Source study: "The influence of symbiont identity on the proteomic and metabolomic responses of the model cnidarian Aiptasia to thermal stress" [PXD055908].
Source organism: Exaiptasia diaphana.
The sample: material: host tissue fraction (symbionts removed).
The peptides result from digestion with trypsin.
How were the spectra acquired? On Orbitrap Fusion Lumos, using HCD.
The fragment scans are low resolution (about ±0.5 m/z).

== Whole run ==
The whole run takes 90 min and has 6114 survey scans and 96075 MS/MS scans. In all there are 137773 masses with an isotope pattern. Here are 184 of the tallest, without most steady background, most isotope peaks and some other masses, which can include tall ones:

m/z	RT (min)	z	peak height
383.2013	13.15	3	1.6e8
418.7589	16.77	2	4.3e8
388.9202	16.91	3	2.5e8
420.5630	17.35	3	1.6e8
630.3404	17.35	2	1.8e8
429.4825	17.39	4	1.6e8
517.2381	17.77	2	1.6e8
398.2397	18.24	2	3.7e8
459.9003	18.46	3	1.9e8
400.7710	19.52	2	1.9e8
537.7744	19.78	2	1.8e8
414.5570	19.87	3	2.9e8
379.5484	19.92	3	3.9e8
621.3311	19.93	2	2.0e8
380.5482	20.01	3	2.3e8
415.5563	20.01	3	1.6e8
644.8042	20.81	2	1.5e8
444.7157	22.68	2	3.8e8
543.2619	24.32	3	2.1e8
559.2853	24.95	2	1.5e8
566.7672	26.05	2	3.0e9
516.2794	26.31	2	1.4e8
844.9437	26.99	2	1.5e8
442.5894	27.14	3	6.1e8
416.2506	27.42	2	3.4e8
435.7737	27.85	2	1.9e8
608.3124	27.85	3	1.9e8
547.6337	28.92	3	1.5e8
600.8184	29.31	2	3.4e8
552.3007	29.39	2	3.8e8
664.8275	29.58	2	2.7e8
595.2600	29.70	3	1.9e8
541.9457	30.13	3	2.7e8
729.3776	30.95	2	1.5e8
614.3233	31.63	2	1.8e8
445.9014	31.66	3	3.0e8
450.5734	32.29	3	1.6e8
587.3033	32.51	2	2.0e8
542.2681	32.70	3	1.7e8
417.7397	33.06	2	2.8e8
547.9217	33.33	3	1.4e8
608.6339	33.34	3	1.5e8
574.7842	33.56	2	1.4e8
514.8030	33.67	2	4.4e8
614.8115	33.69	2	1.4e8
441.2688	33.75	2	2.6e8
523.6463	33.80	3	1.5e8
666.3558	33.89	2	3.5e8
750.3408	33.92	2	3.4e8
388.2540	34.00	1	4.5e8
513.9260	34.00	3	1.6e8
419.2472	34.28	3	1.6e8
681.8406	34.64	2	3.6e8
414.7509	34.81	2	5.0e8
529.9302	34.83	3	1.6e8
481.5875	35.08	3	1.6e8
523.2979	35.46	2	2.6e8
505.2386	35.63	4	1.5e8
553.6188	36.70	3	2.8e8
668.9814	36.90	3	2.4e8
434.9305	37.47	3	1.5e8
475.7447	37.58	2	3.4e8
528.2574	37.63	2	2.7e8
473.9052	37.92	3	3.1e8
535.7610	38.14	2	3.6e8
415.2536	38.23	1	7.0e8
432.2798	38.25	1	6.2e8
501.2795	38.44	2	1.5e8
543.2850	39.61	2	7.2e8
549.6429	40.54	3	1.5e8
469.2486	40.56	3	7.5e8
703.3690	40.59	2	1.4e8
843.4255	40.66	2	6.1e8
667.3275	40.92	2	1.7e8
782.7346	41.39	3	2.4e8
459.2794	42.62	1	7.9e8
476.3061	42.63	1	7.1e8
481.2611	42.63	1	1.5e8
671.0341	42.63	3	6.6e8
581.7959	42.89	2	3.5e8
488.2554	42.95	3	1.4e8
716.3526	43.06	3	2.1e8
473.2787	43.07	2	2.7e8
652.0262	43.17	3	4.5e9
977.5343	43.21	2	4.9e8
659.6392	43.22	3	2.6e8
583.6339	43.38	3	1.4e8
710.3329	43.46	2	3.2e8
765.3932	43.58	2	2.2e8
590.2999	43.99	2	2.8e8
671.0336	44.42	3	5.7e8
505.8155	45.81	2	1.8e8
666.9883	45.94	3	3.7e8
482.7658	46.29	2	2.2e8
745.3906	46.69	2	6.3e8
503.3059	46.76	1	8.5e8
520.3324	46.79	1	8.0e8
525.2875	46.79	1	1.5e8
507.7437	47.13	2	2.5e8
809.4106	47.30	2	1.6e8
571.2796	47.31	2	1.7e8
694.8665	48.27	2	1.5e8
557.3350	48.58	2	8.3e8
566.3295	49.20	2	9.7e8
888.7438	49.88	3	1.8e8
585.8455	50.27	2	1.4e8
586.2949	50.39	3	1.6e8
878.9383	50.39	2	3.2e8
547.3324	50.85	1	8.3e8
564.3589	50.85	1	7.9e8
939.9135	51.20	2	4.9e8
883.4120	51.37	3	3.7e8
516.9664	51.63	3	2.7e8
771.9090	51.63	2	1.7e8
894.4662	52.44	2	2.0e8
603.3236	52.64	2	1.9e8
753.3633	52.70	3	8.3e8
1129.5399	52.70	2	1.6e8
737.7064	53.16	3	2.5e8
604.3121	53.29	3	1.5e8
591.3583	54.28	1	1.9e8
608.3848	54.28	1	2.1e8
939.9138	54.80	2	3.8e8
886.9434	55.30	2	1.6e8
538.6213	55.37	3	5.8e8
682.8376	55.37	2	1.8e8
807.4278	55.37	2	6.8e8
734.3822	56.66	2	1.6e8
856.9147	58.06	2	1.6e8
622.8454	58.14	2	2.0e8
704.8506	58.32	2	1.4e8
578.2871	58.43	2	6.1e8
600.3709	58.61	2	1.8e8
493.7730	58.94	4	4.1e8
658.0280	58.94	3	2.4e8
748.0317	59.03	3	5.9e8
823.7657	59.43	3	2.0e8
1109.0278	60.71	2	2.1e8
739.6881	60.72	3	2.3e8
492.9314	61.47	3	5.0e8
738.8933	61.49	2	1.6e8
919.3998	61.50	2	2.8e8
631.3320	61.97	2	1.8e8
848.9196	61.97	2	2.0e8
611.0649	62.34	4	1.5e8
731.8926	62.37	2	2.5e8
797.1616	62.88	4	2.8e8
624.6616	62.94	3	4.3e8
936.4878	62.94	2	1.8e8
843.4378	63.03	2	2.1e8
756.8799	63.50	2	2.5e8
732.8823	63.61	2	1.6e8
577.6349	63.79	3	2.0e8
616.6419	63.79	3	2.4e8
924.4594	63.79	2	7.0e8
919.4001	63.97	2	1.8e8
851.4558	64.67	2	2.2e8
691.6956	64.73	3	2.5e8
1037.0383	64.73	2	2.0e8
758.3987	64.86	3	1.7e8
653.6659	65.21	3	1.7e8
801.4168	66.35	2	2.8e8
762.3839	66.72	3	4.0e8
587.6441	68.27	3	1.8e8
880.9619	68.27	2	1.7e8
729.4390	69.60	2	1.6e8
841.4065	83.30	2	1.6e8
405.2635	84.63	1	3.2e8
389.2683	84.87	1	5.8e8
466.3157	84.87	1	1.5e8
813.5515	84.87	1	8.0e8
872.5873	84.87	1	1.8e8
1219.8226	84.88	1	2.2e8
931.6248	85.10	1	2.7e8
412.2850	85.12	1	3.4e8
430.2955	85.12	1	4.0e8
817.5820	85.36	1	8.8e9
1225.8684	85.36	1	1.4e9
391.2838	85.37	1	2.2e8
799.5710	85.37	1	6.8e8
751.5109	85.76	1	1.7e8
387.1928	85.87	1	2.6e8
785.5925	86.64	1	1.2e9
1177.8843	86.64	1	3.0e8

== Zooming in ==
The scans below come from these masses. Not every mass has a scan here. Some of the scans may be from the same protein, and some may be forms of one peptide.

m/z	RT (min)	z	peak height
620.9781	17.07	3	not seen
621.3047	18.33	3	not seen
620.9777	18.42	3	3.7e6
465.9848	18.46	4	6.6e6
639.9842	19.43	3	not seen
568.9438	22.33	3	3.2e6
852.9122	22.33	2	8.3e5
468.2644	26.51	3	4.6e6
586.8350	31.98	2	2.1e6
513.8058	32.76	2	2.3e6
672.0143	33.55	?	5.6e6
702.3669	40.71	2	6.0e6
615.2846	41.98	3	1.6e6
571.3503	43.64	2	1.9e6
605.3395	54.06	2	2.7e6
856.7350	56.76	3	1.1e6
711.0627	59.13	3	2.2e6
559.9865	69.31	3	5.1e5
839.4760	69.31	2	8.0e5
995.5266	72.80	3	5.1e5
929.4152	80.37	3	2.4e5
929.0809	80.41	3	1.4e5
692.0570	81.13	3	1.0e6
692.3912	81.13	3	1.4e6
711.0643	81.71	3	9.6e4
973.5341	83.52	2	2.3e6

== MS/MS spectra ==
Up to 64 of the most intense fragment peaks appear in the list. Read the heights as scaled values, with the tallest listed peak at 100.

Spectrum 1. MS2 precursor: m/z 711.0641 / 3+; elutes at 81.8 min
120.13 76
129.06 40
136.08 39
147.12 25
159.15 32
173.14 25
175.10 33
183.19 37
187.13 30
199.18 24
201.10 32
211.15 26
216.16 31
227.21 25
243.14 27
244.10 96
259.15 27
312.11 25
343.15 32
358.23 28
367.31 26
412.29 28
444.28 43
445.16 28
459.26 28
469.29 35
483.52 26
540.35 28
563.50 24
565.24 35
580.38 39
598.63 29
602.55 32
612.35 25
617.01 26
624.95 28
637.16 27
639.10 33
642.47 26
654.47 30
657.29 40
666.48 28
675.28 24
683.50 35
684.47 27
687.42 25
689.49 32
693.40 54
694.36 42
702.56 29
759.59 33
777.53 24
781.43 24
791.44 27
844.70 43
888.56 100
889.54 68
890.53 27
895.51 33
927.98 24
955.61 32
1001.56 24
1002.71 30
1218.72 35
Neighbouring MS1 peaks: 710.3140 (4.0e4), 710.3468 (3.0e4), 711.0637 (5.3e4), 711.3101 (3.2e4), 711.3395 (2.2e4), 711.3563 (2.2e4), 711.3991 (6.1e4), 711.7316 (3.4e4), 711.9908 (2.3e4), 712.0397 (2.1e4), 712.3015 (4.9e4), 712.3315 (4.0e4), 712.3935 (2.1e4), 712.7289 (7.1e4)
Peak annotations:
147.12: y1 +K
565.24: y4 +FDR
791.44: y6 +LL
888.56: y7 +P
844.70: y14(2+)
563.50: y14(3+)
895.51: y15(2+) +T
129.06: b1 +(cam)-A
244.10: b2 +D
343.15: b3 +V
654.47: b6 +TPI
216.16: a2
444.28: b4 or y11(3+)
1001.56: b9 or y8
120.13: imm. F
889.54: y7 iso1
Potential peptides:
1. (cam)-ADVTPIFLSEIPLLFDRK (prob. 85%)
2. AD(cam)VTPIFLSEIPLLFDRK (prob. 5%)
From: Acetyl-CoA hydrolase (A0A913XLF5)

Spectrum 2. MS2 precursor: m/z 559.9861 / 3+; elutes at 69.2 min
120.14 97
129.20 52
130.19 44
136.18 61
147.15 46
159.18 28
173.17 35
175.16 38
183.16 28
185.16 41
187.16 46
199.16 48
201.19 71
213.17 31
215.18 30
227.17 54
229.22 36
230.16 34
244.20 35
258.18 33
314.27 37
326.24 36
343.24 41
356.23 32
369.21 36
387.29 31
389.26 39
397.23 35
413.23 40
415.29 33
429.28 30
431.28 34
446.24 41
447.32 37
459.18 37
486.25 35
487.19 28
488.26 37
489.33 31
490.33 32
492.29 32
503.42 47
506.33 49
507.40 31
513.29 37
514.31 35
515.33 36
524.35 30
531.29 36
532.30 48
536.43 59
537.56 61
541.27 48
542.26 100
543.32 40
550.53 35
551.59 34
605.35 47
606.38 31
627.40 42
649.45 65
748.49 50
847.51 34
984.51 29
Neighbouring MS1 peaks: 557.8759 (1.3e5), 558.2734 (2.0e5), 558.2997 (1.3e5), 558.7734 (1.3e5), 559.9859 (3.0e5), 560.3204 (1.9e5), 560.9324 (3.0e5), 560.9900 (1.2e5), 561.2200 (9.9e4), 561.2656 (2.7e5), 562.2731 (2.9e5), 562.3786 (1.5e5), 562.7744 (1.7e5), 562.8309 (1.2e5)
Peak annotations:
147.15: y1 +K
389.26: y3 +IE
536.43: y4 +F
649.45: y5 +L
748.49: y6 +V
847.51: y7 +V
537.56: y9(2+) +PE
215.18: b2 +IT
343.24: b3 +Q
506.33: b4 +Y
605.35: b5 +V
515.33: b9(2+)
187.16: a2
120.14: imm. F
136.18: imm. Y
Potential peptides:
1. ITQYVPEVVLFIEK (prob. 99%)
From: Cysteine--tRNA ligase, cytoplasmic (A0A913YE39)

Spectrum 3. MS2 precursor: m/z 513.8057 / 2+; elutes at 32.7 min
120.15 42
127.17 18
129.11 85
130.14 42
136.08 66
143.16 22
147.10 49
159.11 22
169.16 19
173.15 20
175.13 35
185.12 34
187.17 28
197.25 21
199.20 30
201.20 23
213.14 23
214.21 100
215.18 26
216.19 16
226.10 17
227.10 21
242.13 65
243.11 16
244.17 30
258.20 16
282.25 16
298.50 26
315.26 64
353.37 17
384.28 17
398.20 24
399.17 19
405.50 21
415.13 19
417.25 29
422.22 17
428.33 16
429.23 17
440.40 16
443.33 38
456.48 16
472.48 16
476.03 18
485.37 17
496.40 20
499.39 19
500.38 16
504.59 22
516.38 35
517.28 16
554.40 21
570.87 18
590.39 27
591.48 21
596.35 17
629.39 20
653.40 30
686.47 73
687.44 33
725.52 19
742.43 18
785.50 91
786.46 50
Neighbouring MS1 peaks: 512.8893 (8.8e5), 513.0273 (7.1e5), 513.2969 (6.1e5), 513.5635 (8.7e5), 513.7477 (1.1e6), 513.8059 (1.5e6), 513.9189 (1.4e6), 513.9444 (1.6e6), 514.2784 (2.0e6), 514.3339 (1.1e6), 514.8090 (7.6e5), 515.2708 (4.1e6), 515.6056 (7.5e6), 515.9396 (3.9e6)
Peak annotations:
175.13: y1 +R
417.25: y5
516.38: y6 +V
629.39: y7 +I
315.26: y7(2+)
686.47: y8 +G
785.50: y9 +V
129.11: b1 +(cam)-A
242.13: b2 +L
398.20: b4 +VG
214.21: a2
517.28: y6 iso1
687.44: y8 iso1
786.46: y9 iso1
Potential peptides:
1. (cam)-ALVGIVAGGGR (prob. 90%)
From: Large ribosomal subunit protein uL2 (A0A913X1K5)

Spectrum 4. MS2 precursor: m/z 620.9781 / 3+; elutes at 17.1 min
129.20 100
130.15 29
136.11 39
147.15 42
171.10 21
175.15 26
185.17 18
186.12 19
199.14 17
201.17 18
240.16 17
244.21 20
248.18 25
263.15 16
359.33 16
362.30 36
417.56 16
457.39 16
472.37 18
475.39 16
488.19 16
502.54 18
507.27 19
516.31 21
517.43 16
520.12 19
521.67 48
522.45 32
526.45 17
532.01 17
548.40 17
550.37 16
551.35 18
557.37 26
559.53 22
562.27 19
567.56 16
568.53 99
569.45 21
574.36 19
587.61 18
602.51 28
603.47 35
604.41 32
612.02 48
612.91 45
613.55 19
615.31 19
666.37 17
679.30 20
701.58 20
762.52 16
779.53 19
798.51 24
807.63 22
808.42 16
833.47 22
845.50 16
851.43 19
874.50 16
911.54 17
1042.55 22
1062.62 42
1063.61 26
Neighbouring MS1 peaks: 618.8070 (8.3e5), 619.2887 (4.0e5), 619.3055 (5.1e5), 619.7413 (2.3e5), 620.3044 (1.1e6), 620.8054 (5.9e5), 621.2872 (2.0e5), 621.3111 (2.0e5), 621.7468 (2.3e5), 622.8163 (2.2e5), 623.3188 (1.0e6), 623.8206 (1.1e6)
Peak annotations:
147.15: y1 +K
248.18: y2 +T
574.36: y5 +NPD
798.51: y7 +SH
911.54: y8 +I
516.31: b5
679.30: b6 +Y
851.43: b8 +AT
701.58: b13(2+)
807.63: b15(2+) +PD
557.37: y5-17
240.16: b2-18
833.47: b8-18
129.20: a1 or y1-18
615.31: precursor-18(3+)
136.11: imm. Y
Potential peptides:
1. RTSGNYATVISHNPDTK (prob. 99%)
From: Large ribosomal subunit protein uL2 (A0A913X1K5)

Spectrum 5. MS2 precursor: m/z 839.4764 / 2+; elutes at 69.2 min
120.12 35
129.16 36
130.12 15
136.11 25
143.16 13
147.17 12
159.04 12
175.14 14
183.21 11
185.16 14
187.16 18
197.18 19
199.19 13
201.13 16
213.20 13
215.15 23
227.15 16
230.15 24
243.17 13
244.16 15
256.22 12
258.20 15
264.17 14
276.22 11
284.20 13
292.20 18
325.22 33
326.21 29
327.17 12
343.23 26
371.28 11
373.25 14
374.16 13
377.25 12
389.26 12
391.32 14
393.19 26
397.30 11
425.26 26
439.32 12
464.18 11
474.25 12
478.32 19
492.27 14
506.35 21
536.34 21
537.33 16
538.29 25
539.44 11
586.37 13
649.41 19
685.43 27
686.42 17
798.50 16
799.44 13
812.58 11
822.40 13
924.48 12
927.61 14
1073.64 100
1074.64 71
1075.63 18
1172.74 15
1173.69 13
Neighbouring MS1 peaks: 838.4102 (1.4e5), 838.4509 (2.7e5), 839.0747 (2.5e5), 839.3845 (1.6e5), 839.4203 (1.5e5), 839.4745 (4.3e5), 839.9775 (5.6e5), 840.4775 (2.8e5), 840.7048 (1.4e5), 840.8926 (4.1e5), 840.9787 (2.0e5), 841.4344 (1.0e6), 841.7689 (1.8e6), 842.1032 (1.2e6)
The same neutral mass as scan 2, at another charge and at about the same time. Recurring here: scan 2's b2, b3, b4, y1, y3, y4 and y5.
Peak annotations:
147.17: y1 +K
276.22: y2 +E
389.26: y3 +I
536.34: y4 +F
649.41: y5 +L
1073.64: y9
1172.74: y10 +V
215.15: b2 +IT
343.23: b3 +Q
506.35: b4 +Y
129.16: y1-18
258.20: y2-18
371.28: y3-18
197.18: b2-18
325.22: b3-18
685.43: b6-17
187.16: a2
478.32: a4
120.12: imm. F
136.11: imm. Y
1074.64: y9 iso1
1173.69: y10 iso1
Potential peptides:
1. ITQYVPEVVLFIEK (prob. 99%)
From: Cysteine--tRNA ligase, cytoplasmic (A0A913YE39)

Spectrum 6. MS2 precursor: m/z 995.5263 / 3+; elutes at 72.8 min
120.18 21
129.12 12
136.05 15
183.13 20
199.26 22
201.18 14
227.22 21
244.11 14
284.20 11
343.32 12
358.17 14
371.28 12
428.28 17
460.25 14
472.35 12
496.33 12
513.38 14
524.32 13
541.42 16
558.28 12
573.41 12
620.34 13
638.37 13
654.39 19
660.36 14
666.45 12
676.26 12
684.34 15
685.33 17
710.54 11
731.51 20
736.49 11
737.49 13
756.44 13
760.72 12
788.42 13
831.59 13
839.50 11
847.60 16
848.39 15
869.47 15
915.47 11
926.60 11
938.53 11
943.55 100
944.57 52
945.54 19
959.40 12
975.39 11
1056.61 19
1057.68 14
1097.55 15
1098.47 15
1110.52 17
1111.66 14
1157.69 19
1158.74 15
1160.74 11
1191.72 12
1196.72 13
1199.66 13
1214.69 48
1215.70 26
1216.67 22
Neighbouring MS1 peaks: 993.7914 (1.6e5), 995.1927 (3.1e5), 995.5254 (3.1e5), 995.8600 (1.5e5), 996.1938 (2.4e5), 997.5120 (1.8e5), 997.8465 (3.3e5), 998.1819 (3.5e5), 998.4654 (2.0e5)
Peak annotations:
460.25: y4
573.41: y5 +L
660.36: y6 +S
731.51: y7 +A
943.55: y9 +PD
472.35: y9(2+)
1056.61: y10 +I
1157.69: y11 +T
1214.69: y12 +G
227.22: b2 +LI
541.42: b5 +AEN
654.39: b6 +L
1110.52: b11
129.12: y1-18
371.28: y3-18
1196.72: y12-18
524.32: b5-17
736.49: b7-17
199.26: a2
513.38: a5
944.57: y9 iso1
1057.68: y10 iso1
1111.66: b11 iso1
1158.74: y11 iso1
1215.70: y12 iso1
Potential peptides:
1. LIAENLVDNGATLQM(ox)GIGTIPDASLAELK as its M+1 isotope (prob. 90%)
From: Acetyl-CoA hydrolase (A0A913XLF5)

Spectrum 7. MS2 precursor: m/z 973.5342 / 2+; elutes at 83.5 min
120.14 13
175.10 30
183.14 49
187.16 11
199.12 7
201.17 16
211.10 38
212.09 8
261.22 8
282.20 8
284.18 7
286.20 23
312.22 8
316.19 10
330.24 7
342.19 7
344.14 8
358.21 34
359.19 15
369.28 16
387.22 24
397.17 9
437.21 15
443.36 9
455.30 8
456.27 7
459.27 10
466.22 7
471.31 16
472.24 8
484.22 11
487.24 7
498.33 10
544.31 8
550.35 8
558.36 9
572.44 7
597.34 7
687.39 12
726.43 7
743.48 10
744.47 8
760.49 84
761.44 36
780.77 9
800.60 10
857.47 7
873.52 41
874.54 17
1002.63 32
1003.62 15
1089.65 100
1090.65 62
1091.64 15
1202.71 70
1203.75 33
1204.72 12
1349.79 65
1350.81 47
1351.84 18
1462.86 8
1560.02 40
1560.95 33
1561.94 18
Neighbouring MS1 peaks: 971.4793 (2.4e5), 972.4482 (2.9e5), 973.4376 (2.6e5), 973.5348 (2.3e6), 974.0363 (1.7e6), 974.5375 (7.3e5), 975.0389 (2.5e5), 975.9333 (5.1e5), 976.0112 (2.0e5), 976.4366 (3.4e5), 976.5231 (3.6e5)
Peak annotations:
175.10: y1 +R
437.21: y3 +FD
550.35: y4 +L
760.49: y6 +PL
873.52: y7 +I
1002.63: y8 +E
1089.65: y9 +S
1202.71: y10 +L
1349.79: y11 +F
1462.86: y12 +I
1560.02: y13 +P
780.77: y13(2+)
187.16: b2 +AD
286.20: b3 +V
387.22: b4 +T
484.22: b5 +P
597.34: b6 +I
744.47: b7 +F
857.47: b8 +L
743.48: y6-17
369.28: b4-18
466.22: b5-18
726.43: b7-18
120.14: imm. F
761.44: y6 iso1
874.54: y7 iso1
1003.62: y8 iso1
1090.65: y9 iso1
1203.75: y10 iso1
1350.81: y11 iso1
1560.95: y13 iso1
Potential peptides:
1. ADVTPIFLSEIPLLFDR (prob. 99%)
From: Acetyl-CoA hydrolase (A0A913XLF5)

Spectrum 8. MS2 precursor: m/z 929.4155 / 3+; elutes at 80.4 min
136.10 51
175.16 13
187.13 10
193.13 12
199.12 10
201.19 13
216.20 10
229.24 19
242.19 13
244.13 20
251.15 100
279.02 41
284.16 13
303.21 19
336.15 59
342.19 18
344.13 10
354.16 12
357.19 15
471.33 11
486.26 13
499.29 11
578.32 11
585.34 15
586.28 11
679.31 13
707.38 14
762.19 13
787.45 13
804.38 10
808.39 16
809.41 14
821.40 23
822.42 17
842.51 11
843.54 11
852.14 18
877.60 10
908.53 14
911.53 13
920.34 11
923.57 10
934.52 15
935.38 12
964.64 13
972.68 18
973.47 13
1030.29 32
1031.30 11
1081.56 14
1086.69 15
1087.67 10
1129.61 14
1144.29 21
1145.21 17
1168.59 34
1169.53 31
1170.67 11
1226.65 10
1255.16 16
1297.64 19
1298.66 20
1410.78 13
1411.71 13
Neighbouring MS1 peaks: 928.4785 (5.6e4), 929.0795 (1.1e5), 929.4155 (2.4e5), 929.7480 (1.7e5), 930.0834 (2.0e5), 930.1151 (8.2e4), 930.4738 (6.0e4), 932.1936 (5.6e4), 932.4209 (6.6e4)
Peak annotations:
303.21: y2 +RK
578.32: y4 +C(cam)D
707.38: y5 +E
354.16: y5(2+)
821.40: y6 +N
934.52: y7 +I
1081.56: y8 +F
1168.59: y9 +S
1297.64: y10 +E
1410.78: y11 +L
787.45: y12(2+) +Y
852.14: y13(2+) +E
908.53: y14(2+) +L
972.68: y15(2+) +Q
1030.29: y16(2+) +D
1086.69: y17(2+) +I
1144.29: y18(2+) +D
279.02: b2 +DY
336.15: b3 +G
499.29: b4 +Y
804.38: y6-17
679.31: b11-18(2+)
251.15: a2
136.10: imm. Y
1169.53: y9 iso1
1298.66: y10 iso1
1411.71: y11 iso1
Potential peptides:
1. DYGYDIDQLEYLESFINEC(cam)DRK as its M+1 isotope (prob. 99%)
From: RNA-binding protein Luc7-like 2 (A0A913X720)

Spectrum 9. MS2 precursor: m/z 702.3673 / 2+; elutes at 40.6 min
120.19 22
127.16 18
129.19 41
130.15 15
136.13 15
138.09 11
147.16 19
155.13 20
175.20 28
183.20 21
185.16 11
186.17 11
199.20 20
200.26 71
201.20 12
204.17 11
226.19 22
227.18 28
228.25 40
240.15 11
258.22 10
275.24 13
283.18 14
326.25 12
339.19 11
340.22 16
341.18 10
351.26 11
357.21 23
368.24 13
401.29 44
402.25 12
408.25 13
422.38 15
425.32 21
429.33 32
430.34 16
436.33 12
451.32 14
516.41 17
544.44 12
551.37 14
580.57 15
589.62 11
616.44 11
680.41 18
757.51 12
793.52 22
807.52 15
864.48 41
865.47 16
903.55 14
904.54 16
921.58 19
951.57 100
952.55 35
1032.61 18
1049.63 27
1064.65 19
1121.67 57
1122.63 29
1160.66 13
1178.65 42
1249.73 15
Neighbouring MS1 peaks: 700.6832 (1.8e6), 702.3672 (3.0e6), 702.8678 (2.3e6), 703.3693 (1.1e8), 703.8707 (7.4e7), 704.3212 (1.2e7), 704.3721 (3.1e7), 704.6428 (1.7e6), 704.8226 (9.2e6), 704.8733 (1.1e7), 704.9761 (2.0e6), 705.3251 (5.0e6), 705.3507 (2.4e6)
Peak annotations:
175.20: y1 +R
451.32: y3 +YI
807.52: y7
864.48: y8 +G
951.57: y9 +S
1064.65: y10 +L
1121.67: y11 +G
1249.73: y12 +Q
155.13: b2 +GP
283.18: b3 +Q
340.22: b4 +G
436.33: b5-17
127.16: a2
425.32: a5
136.13: imm. Y
865.47: y8 iso1
952.55: y9 iso1
1122.63: y11 iso1
Potential peptides:
1. GPQGLSGGGIEYIR (prob. 99%)
From: Short-chain collagen C4-like (A0A913YI12)

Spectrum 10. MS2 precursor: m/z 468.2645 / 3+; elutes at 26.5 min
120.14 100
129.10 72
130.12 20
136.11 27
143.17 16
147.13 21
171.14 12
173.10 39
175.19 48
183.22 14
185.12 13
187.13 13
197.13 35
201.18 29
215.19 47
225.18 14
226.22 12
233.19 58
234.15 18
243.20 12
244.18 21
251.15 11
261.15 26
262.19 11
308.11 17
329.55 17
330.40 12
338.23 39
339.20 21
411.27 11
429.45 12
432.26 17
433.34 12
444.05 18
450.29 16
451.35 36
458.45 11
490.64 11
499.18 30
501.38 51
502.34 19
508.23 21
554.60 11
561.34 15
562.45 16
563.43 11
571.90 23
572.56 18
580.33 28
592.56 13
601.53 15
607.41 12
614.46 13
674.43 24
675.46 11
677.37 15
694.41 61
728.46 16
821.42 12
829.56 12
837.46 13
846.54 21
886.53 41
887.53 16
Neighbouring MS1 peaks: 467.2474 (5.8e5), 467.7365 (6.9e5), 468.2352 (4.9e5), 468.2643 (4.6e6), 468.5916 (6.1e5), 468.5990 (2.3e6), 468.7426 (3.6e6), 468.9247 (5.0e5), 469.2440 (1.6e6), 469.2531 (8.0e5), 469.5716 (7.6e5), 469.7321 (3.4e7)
Peak annotations:
175.19: y1 +R
501.38: y4 +PTK
614.46: y5 +L
728.46: y6 +N
829.56: y7 +T
886.53: y8 +G
444.05: y8(2+)
571.90: y11(2+) +GAQ
261.15: b2 +FL
338.23: b7(2+)
243.20: b2-18
233.19: a2
120.14: imm. F
502.34: y4 iso1
887.53: y8 iso1
Potential peptides:
1. FLGAQGTNLPTKR (prob. 99%)
From: ShKT domain-containing protein (A0A913YME8)

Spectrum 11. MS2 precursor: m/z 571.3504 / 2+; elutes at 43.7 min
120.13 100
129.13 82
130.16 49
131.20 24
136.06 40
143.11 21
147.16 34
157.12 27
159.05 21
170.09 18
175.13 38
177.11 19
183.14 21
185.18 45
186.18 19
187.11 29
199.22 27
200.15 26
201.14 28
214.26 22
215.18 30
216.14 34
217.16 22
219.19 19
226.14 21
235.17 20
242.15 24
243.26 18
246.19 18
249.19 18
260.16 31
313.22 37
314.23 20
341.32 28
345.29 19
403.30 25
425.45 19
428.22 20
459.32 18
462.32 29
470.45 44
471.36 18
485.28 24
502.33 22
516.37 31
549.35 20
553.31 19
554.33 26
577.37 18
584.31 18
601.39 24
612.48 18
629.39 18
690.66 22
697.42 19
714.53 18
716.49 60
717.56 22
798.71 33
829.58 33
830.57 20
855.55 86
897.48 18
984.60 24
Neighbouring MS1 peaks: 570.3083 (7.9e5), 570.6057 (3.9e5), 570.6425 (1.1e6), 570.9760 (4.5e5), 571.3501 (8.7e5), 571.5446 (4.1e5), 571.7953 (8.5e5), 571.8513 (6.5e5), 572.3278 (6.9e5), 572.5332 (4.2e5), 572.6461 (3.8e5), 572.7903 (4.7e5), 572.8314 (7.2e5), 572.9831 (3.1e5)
Peak annotations:
147.16: y1 +K
403.30: y4 +ANA
516.37: y5 +L
629.39: y6 +I
716.49: y7 +S
829.58: y8 +L
185.18: b2 +IA
313.22: b3 +Q
129.13: y1-18
201.14: y2-17
157.12: a2
717.56: y7 iso1
830.57: y8 iso1
Potential peptides:
1. IAQLSILANAK (prob. 98%)
From: Uncharacterized protein (A0A913XVZ4)

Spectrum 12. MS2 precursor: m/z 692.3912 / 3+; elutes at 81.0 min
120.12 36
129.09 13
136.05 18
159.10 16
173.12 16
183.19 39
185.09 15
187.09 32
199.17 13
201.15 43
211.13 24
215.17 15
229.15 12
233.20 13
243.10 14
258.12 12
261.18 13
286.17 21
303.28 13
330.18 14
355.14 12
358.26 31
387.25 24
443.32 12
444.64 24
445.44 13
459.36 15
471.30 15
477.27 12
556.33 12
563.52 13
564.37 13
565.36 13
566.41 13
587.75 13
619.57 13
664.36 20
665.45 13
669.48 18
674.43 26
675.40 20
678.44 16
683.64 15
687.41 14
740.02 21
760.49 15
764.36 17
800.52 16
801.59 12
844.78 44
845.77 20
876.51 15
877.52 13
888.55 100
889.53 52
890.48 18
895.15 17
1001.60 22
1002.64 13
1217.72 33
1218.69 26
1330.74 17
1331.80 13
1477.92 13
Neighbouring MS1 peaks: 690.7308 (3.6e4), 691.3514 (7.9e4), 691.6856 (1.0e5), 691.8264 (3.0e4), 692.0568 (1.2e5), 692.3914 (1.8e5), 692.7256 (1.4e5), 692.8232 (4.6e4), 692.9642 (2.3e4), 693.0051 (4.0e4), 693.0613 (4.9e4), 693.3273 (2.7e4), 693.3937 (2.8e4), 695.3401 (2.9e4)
Peak annotations:
303.28: y2 +RK
565.36: y4 +FD
678.44: y5 +L
888.55: y7 +PL
1001.60: y8 +I
1217.72: y10 +SE
1330.74: y11 +L
1477.92: y12 +F
844.78: y14(2+) +PI
563.52: y14(3+)
895.15: y15(2+) +T
187.09: b2 +AD
286.17: b3 +V
387.25: b4 +T
129.09: y1-18
159.10: a2
258.12: a3
120.12: imm. F
889.53: y7 iso1
1002.64: y8 iso1
1218.69: y10 iso1
1331.80: y11 iso1
Potential peptides:
1. ADVTPIFLSEIPLLFDRK as its M+1 isotope (prob. 99%)
From: Acetyl-CoA hydrolase (A0A913XLF5)

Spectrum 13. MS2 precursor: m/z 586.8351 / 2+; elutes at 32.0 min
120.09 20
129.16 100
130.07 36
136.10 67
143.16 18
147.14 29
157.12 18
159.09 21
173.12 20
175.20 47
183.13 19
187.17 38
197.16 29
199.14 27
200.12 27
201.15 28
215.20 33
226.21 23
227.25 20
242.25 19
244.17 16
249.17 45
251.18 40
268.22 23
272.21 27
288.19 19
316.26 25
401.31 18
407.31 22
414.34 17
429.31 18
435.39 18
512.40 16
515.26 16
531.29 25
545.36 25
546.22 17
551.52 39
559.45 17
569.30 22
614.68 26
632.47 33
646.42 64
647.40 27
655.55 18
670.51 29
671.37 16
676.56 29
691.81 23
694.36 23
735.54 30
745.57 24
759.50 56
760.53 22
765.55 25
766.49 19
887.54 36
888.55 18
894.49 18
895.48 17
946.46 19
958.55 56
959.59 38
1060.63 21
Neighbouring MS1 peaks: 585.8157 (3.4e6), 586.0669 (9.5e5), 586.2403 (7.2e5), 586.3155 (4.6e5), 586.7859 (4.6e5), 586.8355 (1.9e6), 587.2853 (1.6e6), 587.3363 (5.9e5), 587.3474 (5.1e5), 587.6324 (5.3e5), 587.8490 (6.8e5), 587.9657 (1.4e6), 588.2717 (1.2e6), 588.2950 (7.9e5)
Peak annotations:
175.20: y1 +R
545.36: y4 +QIE
646.42: y5 +T
759.50: y6 +I
887.54: y7 +Q
958.55: y8 +A
215.20: b2 +LT
414.34: b4 +AQ
157.12: y1-18
197.16: b2-18
268.22: b3-18
187.17: a2
647.40: y5 iso1
760.53: y6 iso1
888.55: y7 iso1
959.59: y8 iso1
Potential peptides:
1. LTAQITQIER (prob. 99%)
From: Uncharacterized protein (A0A913XVZ4)

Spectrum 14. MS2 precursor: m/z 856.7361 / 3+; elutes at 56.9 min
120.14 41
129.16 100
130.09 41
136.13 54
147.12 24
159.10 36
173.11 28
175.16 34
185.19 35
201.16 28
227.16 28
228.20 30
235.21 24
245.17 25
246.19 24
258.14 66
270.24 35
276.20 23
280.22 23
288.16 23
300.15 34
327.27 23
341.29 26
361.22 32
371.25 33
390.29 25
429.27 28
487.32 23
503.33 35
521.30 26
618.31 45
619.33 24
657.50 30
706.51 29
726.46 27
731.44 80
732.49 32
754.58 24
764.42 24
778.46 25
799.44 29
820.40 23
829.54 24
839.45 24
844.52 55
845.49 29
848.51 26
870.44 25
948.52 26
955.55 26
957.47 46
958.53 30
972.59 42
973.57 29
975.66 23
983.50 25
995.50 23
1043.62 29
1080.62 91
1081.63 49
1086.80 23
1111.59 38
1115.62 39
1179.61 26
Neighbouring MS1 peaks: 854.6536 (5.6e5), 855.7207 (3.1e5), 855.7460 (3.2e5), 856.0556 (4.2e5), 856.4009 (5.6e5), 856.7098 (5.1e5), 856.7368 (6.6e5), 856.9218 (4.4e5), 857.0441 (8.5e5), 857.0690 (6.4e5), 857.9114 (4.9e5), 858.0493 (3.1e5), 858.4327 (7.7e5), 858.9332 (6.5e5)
Peak annotations:
175.16: y1 +R
246.19: y2 +A
503.33: y4 +EQ
618.31: y5 +D
731.44: y6 +I
844.52: y7 +L
972.59: y8 +Q
1043.62: y9 +A
799.44: y21(3+)
173.11: b2 +DG
975.66: b18(2+)
228.20: y2-18
955.55: y8-17 or b9-18
120.14: imm. F
136.13: imm. Y
619.33: y5 iso1
732.49: y6 iso1
845.49: y7 iso1
Potential peptides:
1. DGEPSFDKPYSEATAQLIDEQAR as its M+1 isotope (prob. 90%)
From: AAA+ ATPase domain-containing protein (A0A913XW72)

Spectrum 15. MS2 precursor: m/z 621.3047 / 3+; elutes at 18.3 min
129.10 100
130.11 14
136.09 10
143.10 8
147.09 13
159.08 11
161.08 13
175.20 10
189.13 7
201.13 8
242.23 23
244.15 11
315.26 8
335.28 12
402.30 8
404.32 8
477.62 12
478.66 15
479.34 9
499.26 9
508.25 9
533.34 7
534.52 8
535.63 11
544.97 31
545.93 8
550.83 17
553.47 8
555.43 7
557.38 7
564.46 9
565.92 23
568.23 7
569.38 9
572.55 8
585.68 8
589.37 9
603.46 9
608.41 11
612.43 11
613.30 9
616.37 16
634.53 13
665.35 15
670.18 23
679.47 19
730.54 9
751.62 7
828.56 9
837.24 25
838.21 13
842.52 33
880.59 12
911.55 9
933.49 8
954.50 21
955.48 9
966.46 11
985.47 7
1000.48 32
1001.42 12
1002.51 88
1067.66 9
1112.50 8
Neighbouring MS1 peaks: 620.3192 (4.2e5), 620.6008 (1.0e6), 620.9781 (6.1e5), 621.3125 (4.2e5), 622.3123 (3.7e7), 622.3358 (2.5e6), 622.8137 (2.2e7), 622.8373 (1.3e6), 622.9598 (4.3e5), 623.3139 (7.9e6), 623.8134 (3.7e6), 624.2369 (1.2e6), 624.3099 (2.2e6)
Peak annotations:
175.20: y1 +R
404.32: y3 +TK
616.37: y5 +PD
954.50: y8 +SHN
477.62: y8(2+)
1067.66: y9 +I
534.52: y9(2+)
634.53: y11(2+) +TV
670.18: y12(2+) +A
751.62: y13(2+) +Y
189.13: b2 +TS
161.08: a2
136.09: imm. Y
955.48: y8 iso1
Potential peptides:
1. TSGN(deam)YATVISHNPDTKR (prob. 90%)
From: Large ribosomal subunit protein uL2 (A0A913X1K5)

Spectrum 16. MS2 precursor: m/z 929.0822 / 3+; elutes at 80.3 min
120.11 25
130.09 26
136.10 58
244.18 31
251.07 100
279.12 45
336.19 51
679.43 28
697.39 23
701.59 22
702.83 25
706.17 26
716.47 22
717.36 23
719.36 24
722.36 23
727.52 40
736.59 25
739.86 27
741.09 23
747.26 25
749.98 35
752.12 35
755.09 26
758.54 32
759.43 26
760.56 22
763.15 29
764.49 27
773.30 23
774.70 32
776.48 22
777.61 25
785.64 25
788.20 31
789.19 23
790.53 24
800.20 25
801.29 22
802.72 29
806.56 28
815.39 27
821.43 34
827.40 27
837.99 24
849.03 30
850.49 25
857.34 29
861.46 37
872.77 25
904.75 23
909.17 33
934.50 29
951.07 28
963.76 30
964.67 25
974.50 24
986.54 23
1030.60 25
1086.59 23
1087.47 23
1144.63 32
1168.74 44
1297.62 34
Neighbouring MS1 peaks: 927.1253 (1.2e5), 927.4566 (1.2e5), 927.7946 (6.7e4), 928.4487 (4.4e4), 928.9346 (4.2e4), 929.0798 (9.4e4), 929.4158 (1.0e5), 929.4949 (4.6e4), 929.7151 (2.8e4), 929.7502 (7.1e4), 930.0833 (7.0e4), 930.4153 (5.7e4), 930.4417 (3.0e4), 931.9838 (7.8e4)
Peak annotations:
821.43: y6
934.50: y7 +I
1168.74: y9 +SF
1297.62: y10 +E
706.17: y11(2+) +L
1086.59: y17(2+)
763.15: y18(3+) +D
279.12: b2 +DY
336.19: b3 +G
679.43: b11-18(2+)
251.07: a2
120.11: imm. F
136.10: imm. Y
Potential peptides:
1. DYGYDIDQLEYLESFINEC(cam)DRK (prob. 90%)
From: RNA-binding protein Luc7-like 2 (A0A913X720)

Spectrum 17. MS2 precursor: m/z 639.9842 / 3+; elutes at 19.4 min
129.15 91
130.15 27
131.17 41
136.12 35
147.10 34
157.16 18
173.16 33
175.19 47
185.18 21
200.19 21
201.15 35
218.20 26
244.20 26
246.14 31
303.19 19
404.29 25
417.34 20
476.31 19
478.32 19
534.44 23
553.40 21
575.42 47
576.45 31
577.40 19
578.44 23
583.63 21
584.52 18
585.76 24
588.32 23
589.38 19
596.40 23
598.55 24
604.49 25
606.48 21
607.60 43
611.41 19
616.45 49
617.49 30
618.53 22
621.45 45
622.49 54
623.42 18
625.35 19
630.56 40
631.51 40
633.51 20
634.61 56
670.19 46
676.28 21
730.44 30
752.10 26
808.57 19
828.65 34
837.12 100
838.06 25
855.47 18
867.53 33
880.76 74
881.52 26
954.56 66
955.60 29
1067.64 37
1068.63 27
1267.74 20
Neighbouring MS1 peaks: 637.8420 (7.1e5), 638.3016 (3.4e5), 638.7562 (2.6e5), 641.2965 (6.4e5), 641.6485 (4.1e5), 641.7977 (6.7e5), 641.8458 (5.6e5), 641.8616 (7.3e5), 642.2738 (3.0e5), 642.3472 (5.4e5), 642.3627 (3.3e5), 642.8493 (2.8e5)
Compared with scan 15, the neutral mass is about 56.04 Da heavier. Shared peaks include that scan's y1, y3, y5, y8, y9, y9(2+), y11(2+) and y12(2+).
Peak annotations:
175.19: y1 +R
404.29: y3 +TK
616.45: y5 +PD
730.44: y6 +N
867.53: y7 +H
954.56: y8 +S
1067.64: y9 +I
534.44: y9(2+)
1267.74: y11 +TV
634.61: y11(2+)
670.19: y12(2+) +A
837.12: y15(2+) +GNY
880.76: y16(2+) +S
246.14: b2 +(cam)-TS
303.19: b3 +G
157.16: y1-18
131.17: a1
218.20: a2
417.34: b4 or b8-18(2+)
808.57: b15(2+) or y14(2+)
136.12: imm. Y
955.60: y8 iso1
1068.63: y9 iso1
Potential peptides:
1. (cam)-TSGNYATVISHNPDTKR (prob. 85%)
From: Large ribosomal subunit protein uL2 (A0A913X1K5)

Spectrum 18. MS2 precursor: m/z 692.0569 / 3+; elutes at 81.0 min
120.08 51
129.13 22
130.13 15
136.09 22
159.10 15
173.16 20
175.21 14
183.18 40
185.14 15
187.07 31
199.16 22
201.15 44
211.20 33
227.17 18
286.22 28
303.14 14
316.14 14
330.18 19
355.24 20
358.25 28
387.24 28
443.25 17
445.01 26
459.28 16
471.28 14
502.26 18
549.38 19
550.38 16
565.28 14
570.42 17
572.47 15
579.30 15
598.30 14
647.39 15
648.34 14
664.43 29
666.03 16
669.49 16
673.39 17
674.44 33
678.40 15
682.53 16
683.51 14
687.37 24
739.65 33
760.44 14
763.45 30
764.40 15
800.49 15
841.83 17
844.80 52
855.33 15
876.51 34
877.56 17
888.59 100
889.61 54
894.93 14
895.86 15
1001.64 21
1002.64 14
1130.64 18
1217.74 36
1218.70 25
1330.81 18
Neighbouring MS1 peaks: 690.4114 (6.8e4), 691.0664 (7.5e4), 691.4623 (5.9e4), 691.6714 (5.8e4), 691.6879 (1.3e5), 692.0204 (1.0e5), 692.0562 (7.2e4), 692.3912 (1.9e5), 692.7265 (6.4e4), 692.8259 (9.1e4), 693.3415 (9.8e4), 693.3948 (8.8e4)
Against scan 1, this peptide measures about 57.02 Da lighter. The peaks in common include scan 1's y4, y7 and y14(2+). Shifted by that mass: scan 1's b2 to 187.07, b3 to 286.22.
Peak annotations:
303.14: y2 +RK
565.28: y4 +FD
678.40: y5 +L
888.59: y7 +PL
445.01: y7(2+)
1001.64: y8 +I
1130.64: y9 +E
1217.74: y10 +S
1330.81: y11 +L
666.03: y11(2+)
739.65: y12(2+) +F
844.80: y14(2+) +PI
894.93: y15(2+) +T
187.07: b2 +AD
286.22: b3 +V
387.24: b4 +T
129.13: y1-18
579.30: b6-18
159.10: a2
120.08: imm. F
889.61: y7 iso1
1002.64: y8 iso1
1218.70: y10 iso1
Potential peptides:
1. ADVTPIFLSEIPLLFDRK (prob. 99%)
From: Acetyl-CoA hydrolase (A0A913XLF5)

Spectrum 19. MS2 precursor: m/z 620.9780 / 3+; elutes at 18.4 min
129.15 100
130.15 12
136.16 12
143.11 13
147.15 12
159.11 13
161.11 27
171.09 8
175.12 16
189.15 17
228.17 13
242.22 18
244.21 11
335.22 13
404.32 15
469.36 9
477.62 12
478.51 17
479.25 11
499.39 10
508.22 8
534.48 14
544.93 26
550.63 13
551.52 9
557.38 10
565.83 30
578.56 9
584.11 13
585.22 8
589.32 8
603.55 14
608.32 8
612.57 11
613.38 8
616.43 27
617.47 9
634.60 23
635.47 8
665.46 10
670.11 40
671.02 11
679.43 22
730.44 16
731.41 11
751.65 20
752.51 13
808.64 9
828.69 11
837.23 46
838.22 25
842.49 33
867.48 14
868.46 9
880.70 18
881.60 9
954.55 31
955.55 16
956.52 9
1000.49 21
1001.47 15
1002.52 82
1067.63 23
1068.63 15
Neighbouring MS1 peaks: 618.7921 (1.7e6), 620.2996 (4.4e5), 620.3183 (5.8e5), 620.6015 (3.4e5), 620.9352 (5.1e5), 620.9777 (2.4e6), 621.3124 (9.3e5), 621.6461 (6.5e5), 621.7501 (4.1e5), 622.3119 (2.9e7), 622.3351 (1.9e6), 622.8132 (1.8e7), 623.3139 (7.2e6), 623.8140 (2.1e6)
Relative to scan 17, the neutral mass is about 57.02 Da lighter. Recurring here: scan 17's y7, y8, y9, y9(2+), y11(2+), y12(2+), y15(2+) and y16(2+). Moved by the same mass: scan 17's b2 to 189.15.
Peak annotations:
175.12: y1 +R
404.32: y3 +TK
616.43: y5 +PD
730.44: y6 +N
867.48: y7 +H
954.55: y8 +S
1067.63: y9 +I
534.48: y9(2+)
584.11: y10(2+) +V
634.60: y11(2+) +T
670.11: y12(2+) +A
751.65: y13(2+) +Y
808.64: y14(2+) +N
837.23: y15(2+) +G
880.70: y16(2+) +S
189.15: b2 +TS
565.83: b11(2+)
171.09: b2-18
228.17: b3-18
161.11: a2
136.16: imm. Y
617.47: y5 iso1
868.46: y7 iso1
955.55: y8 iso1
1068.63: y9 iso1
Potential peptides:
1. TSGNYATVISHNPDTKR (prob. 99%)
From: Large ribosomal subunit protein uL2 (A0A913X1K5)

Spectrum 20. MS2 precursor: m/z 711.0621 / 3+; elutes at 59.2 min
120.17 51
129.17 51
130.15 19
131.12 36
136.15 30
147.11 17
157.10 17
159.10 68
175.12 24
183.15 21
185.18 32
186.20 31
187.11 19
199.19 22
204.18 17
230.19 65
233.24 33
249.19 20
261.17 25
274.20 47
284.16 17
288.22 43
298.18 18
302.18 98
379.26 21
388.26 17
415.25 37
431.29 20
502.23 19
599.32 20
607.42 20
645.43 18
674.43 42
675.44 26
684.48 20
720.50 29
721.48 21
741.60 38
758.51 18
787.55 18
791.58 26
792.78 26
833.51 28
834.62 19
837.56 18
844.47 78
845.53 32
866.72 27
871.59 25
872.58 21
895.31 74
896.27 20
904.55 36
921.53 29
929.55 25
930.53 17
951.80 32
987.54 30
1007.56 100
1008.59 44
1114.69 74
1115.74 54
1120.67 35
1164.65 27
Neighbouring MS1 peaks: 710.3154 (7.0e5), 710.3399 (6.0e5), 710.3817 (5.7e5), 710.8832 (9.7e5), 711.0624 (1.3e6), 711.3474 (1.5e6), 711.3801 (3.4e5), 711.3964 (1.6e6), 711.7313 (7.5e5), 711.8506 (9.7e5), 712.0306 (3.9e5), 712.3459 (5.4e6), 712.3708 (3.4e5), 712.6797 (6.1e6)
Peak annotations:
147.11: y1 +K
204.18: y2 +G
607.42: y6
720.50: y7 +I
791.58: y8 +A
904.55: y9 +L
1114.69: y11 +PI
415.25: y12(3+) +K
866.72: y17(2+)
895.31: y18(2+) +G
951.80: y19(2+) +L
987.54: y20(2+) +A
159.10: b2 +SA
230.19: b3 +A
129.17: y1-18
388.26: y4-18
131.12: a2
120.17: imm. F
1115.74: y11 iso1
Potential peptides:
1. SAALGFDGLGKPILAINSTTGK (prob. 99%)
From: Acetyl-CoA hydrolase (A0A913XLF5)

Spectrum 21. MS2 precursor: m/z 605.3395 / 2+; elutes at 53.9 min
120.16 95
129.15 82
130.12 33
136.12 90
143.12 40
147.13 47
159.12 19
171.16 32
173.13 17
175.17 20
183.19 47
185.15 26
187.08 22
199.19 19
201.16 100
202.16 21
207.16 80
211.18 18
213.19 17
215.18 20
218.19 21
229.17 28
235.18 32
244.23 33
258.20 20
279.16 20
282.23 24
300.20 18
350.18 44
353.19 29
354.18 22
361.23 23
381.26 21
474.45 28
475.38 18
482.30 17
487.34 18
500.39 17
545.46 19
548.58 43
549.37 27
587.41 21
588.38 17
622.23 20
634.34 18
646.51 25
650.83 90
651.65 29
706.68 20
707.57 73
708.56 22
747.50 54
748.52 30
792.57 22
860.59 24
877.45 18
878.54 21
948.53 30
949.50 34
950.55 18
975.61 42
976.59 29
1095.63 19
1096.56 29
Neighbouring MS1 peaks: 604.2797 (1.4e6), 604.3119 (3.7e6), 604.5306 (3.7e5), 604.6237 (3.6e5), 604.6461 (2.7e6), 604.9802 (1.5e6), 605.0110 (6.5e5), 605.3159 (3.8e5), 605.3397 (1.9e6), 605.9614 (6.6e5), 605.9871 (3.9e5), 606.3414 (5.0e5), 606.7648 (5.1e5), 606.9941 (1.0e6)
Peak annotations:
147.13: y1 +K
361.23: y3 +LT
474.45: y4 +L
545.46: y5 +A
646.51: y6 +T
747.50: y7 +T
860.59: y8 +I
975.61: y9 +D
235.18: b2 +AY
350.18: b3 +D
129.15: y1-18
207.16: a2
136.12: imm. Y
748.52: y7 iso1
976.59: y9 iso1
Potential peptides:
1. AYDITTALLTK (prob. 99%)
From: AAA+ ATPase domain-containing protein (A0A913XW72)

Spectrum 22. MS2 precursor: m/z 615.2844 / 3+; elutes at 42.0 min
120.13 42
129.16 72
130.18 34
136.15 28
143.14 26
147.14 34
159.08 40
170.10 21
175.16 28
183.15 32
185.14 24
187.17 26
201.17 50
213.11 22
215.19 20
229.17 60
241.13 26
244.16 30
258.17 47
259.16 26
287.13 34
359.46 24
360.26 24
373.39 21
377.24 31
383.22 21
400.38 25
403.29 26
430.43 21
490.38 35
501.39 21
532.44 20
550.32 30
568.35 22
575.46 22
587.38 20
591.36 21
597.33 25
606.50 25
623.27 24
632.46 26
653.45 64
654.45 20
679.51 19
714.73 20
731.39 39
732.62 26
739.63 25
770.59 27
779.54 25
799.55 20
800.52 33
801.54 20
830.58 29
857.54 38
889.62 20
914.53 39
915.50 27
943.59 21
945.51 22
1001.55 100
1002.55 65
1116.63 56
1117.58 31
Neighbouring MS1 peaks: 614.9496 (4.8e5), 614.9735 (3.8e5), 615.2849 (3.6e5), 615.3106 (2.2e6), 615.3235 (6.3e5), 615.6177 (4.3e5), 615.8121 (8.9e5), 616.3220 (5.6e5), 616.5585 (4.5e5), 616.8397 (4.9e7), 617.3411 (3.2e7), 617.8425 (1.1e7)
Peak annotations: no ion series assigned
Potential peptides: unassigned

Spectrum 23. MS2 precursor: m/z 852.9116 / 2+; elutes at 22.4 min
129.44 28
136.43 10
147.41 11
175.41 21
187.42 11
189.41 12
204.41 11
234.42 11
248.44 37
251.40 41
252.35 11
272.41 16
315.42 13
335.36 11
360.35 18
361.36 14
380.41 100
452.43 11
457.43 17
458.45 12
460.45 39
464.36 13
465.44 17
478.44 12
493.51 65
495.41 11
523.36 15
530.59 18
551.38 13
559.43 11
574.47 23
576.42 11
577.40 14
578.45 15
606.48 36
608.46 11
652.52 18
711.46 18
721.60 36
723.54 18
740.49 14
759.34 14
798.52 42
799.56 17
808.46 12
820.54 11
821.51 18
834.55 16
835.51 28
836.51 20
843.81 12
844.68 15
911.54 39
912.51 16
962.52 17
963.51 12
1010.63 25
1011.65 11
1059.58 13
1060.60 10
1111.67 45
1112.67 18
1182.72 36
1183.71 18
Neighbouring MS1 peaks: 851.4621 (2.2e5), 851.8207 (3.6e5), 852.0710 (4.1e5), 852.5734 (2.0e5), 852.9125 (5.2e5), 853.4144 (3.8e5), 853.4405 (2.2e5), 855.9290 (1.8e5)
Compared with scan 19, the neutral mass is about 156.10 Da lighter. Moved by the same mass: that scan's y3 to 248.44 (y2 here), y5 to 460.45 (y4 here), y6 to 574.47 (y5 here), y7 to 711.46 (y6 here), y8 to 798.52 (y7 here).
Peak annotations:
248.44: y2 +TK
460.45: y4 +PD
574.47: y5 +N
711.46: y6 +H
798.52: y7 +S
911.54: y8 +I
1010.63: y9 +V
1111.67: y10 +T
1182.72: y11 +A
360.35: b4
523.36: b5 +Y
721.60: y13-18(2+)
576.42: b6-18
577.40: b6-17
495.41: a5
799.56: y7 iso1
912.51: y8 iso1
1011.65: y9 iso1
1112.67: y10 iso1
1183.71: y11 iso1
Potential peptides:
1. TSGNYATVISHNPDTK (prob. 99%)
From: Large ribosomal subunit protein uL2 (A0A913X1K5)

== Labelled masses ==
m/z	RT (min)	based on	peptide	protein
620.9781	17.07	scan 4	RTSGNYATVISHNPDTK	Large ribosomal subunit protein uL2 (A0A913X1K5)
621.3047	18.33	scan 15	TSGN(deam)YATVISHNPDTKR	Large ribosomal subunit protein uL2 (A0A913X1K5)
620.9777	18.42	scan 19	TSGNYATVISHNPDTKR	Large ribosomal subunit protein uL2 (A0A913X1K5)
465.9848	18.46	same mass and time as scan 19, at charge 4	TSGNYATVISHNPDTKR	Large ribosomal subunit protein uL2 (A0A913X1K5)
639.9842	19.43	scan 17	(cam)-TSGNYATVISHNPDTKR	Large ribosomal subunit protein uL2 (A0A913X1K5)
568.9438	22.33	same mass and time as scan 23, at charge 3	TSGNYATVISHNPDTK	Large ribosomal subunit protein uL2 (A0A913X1K5)
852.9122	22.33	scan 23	TSGNYATVISHNPDTK	Large ribosomal subunit protein uL2 (A0A913X1K5)
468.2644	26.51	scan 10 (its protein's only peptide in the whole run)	FLGAQGTNLPTKR	ShKT domain-containing protein (A0A913YME8) (rests on one peptide)
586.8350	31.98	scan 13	LTAQITQIER	Uncharacterized protein (A0A913XVZ4)
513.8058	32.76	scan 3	(cam)-ALVGIVAGGGR	Large ribosomal subunit protein uL2 (A0A913X1K5)
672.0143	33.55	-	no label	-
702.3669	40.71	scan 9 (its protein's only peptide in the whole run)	GPQGLSGGGIEYIR	Short-chain collagen C4-like (A0A913YI12) (rests on one peptide)
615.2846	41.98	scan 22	no label	-
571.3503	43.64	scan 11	IAQLSILANAK	Uncharacterized protein (A0A913XVZ4)
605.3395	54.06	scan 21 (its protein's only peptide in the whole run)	AYDITTALLTK	AAA+ ATPase domain-containing protein (A0A913XW72) (rests on one peptide)
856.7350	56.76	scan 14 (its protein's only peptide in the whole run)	DGEPSFDKPYSEATAQLIDEQAR as its M+1 isotope	AAA+ ATPase domain-containing protein (A0A913XW72) (rests on one peptide)
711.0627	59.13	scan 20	SAALGFDGLGKPILAINSTTGK	Acetyl-CoA hydrolase (A0A913XLF5)
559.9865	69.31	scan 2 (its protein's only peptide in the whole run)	ITQYVPEVVLFIEK	Cysteine--tRNA ligase, cytoplasmic (A0A913YE39) (rests on one peptide)
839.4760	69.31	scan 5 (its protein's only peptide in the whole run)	ITQYVPEVVLFIEK	Cysteine--tRNA ligase, cytoplasmic (A0A913YE39) (rests on one peptide)
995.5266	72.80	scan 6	LIAENLVDNGATLQM(ox)GIGTIPDASLAELK as its M+1 isotope	Acetyl-CoA hydrolase (A0A913XLF5)
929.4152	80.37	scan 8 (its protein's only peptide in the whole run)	DYGYDIDQLEYLESFINEC(cam)DRK as its M+1 isotope	RNA-binding protein Luc7-like 2 (A0A913X720) (rests on one peptide)
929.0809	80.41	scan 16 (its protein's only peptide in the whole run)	DYGYDIDQLEYLESFINEC(cam)DRK	RNA-binding protein Luc7-like 2 (A0A913X720) (rests on one peptide)
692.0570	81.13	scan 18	ADVTPIFLSEIPLLFDRK	Acetyl-CoA hydrolase (A0A913XLF5)
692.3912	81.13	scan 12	ADVTPIFLSEIPLLFDRK as its M+1 isotope	Acetyl-CoA hydrolase (A0A913XLF5)
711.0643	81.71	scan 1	(cam)-ADVTPIFLSEIPLLFDRK (site uncertain)	Acetyl-CoA hydrolase (A0A913XLF5)
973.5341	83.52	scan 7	ADVTPIFLSEIPLLFDR	Acetyl-CoA hydrolase (A0A913XLF5)

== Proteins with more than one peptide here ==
- Scans 1, 6, 7, 12, 18 and 20: 4 peptides of Acetyl-CoA hydrolase (A0A913XLF5). These scans cover residues 145-162, 251-279 and 394-415 of its 488 residues.
- Scans 3, 4, 15, 17, 19 and 23: 4 peptides of Large ribosomal subunit protein uL2 (A0A913X1K5). These scans cover residues 128-145 and 164-174 of its 258 residues.
- Scans 11 and 13: 2 peptides of Uncharacterized protein (A0A913XVZ4). These scans cover residues 72-82 and 177-186 of its 489 residues.
- Scans 14 and 21: 2 peptides of AAA+ ATPase domain-containing protein (A0A913XW72). These scans cover residues 645-667 and 673-683 of its 760 residues.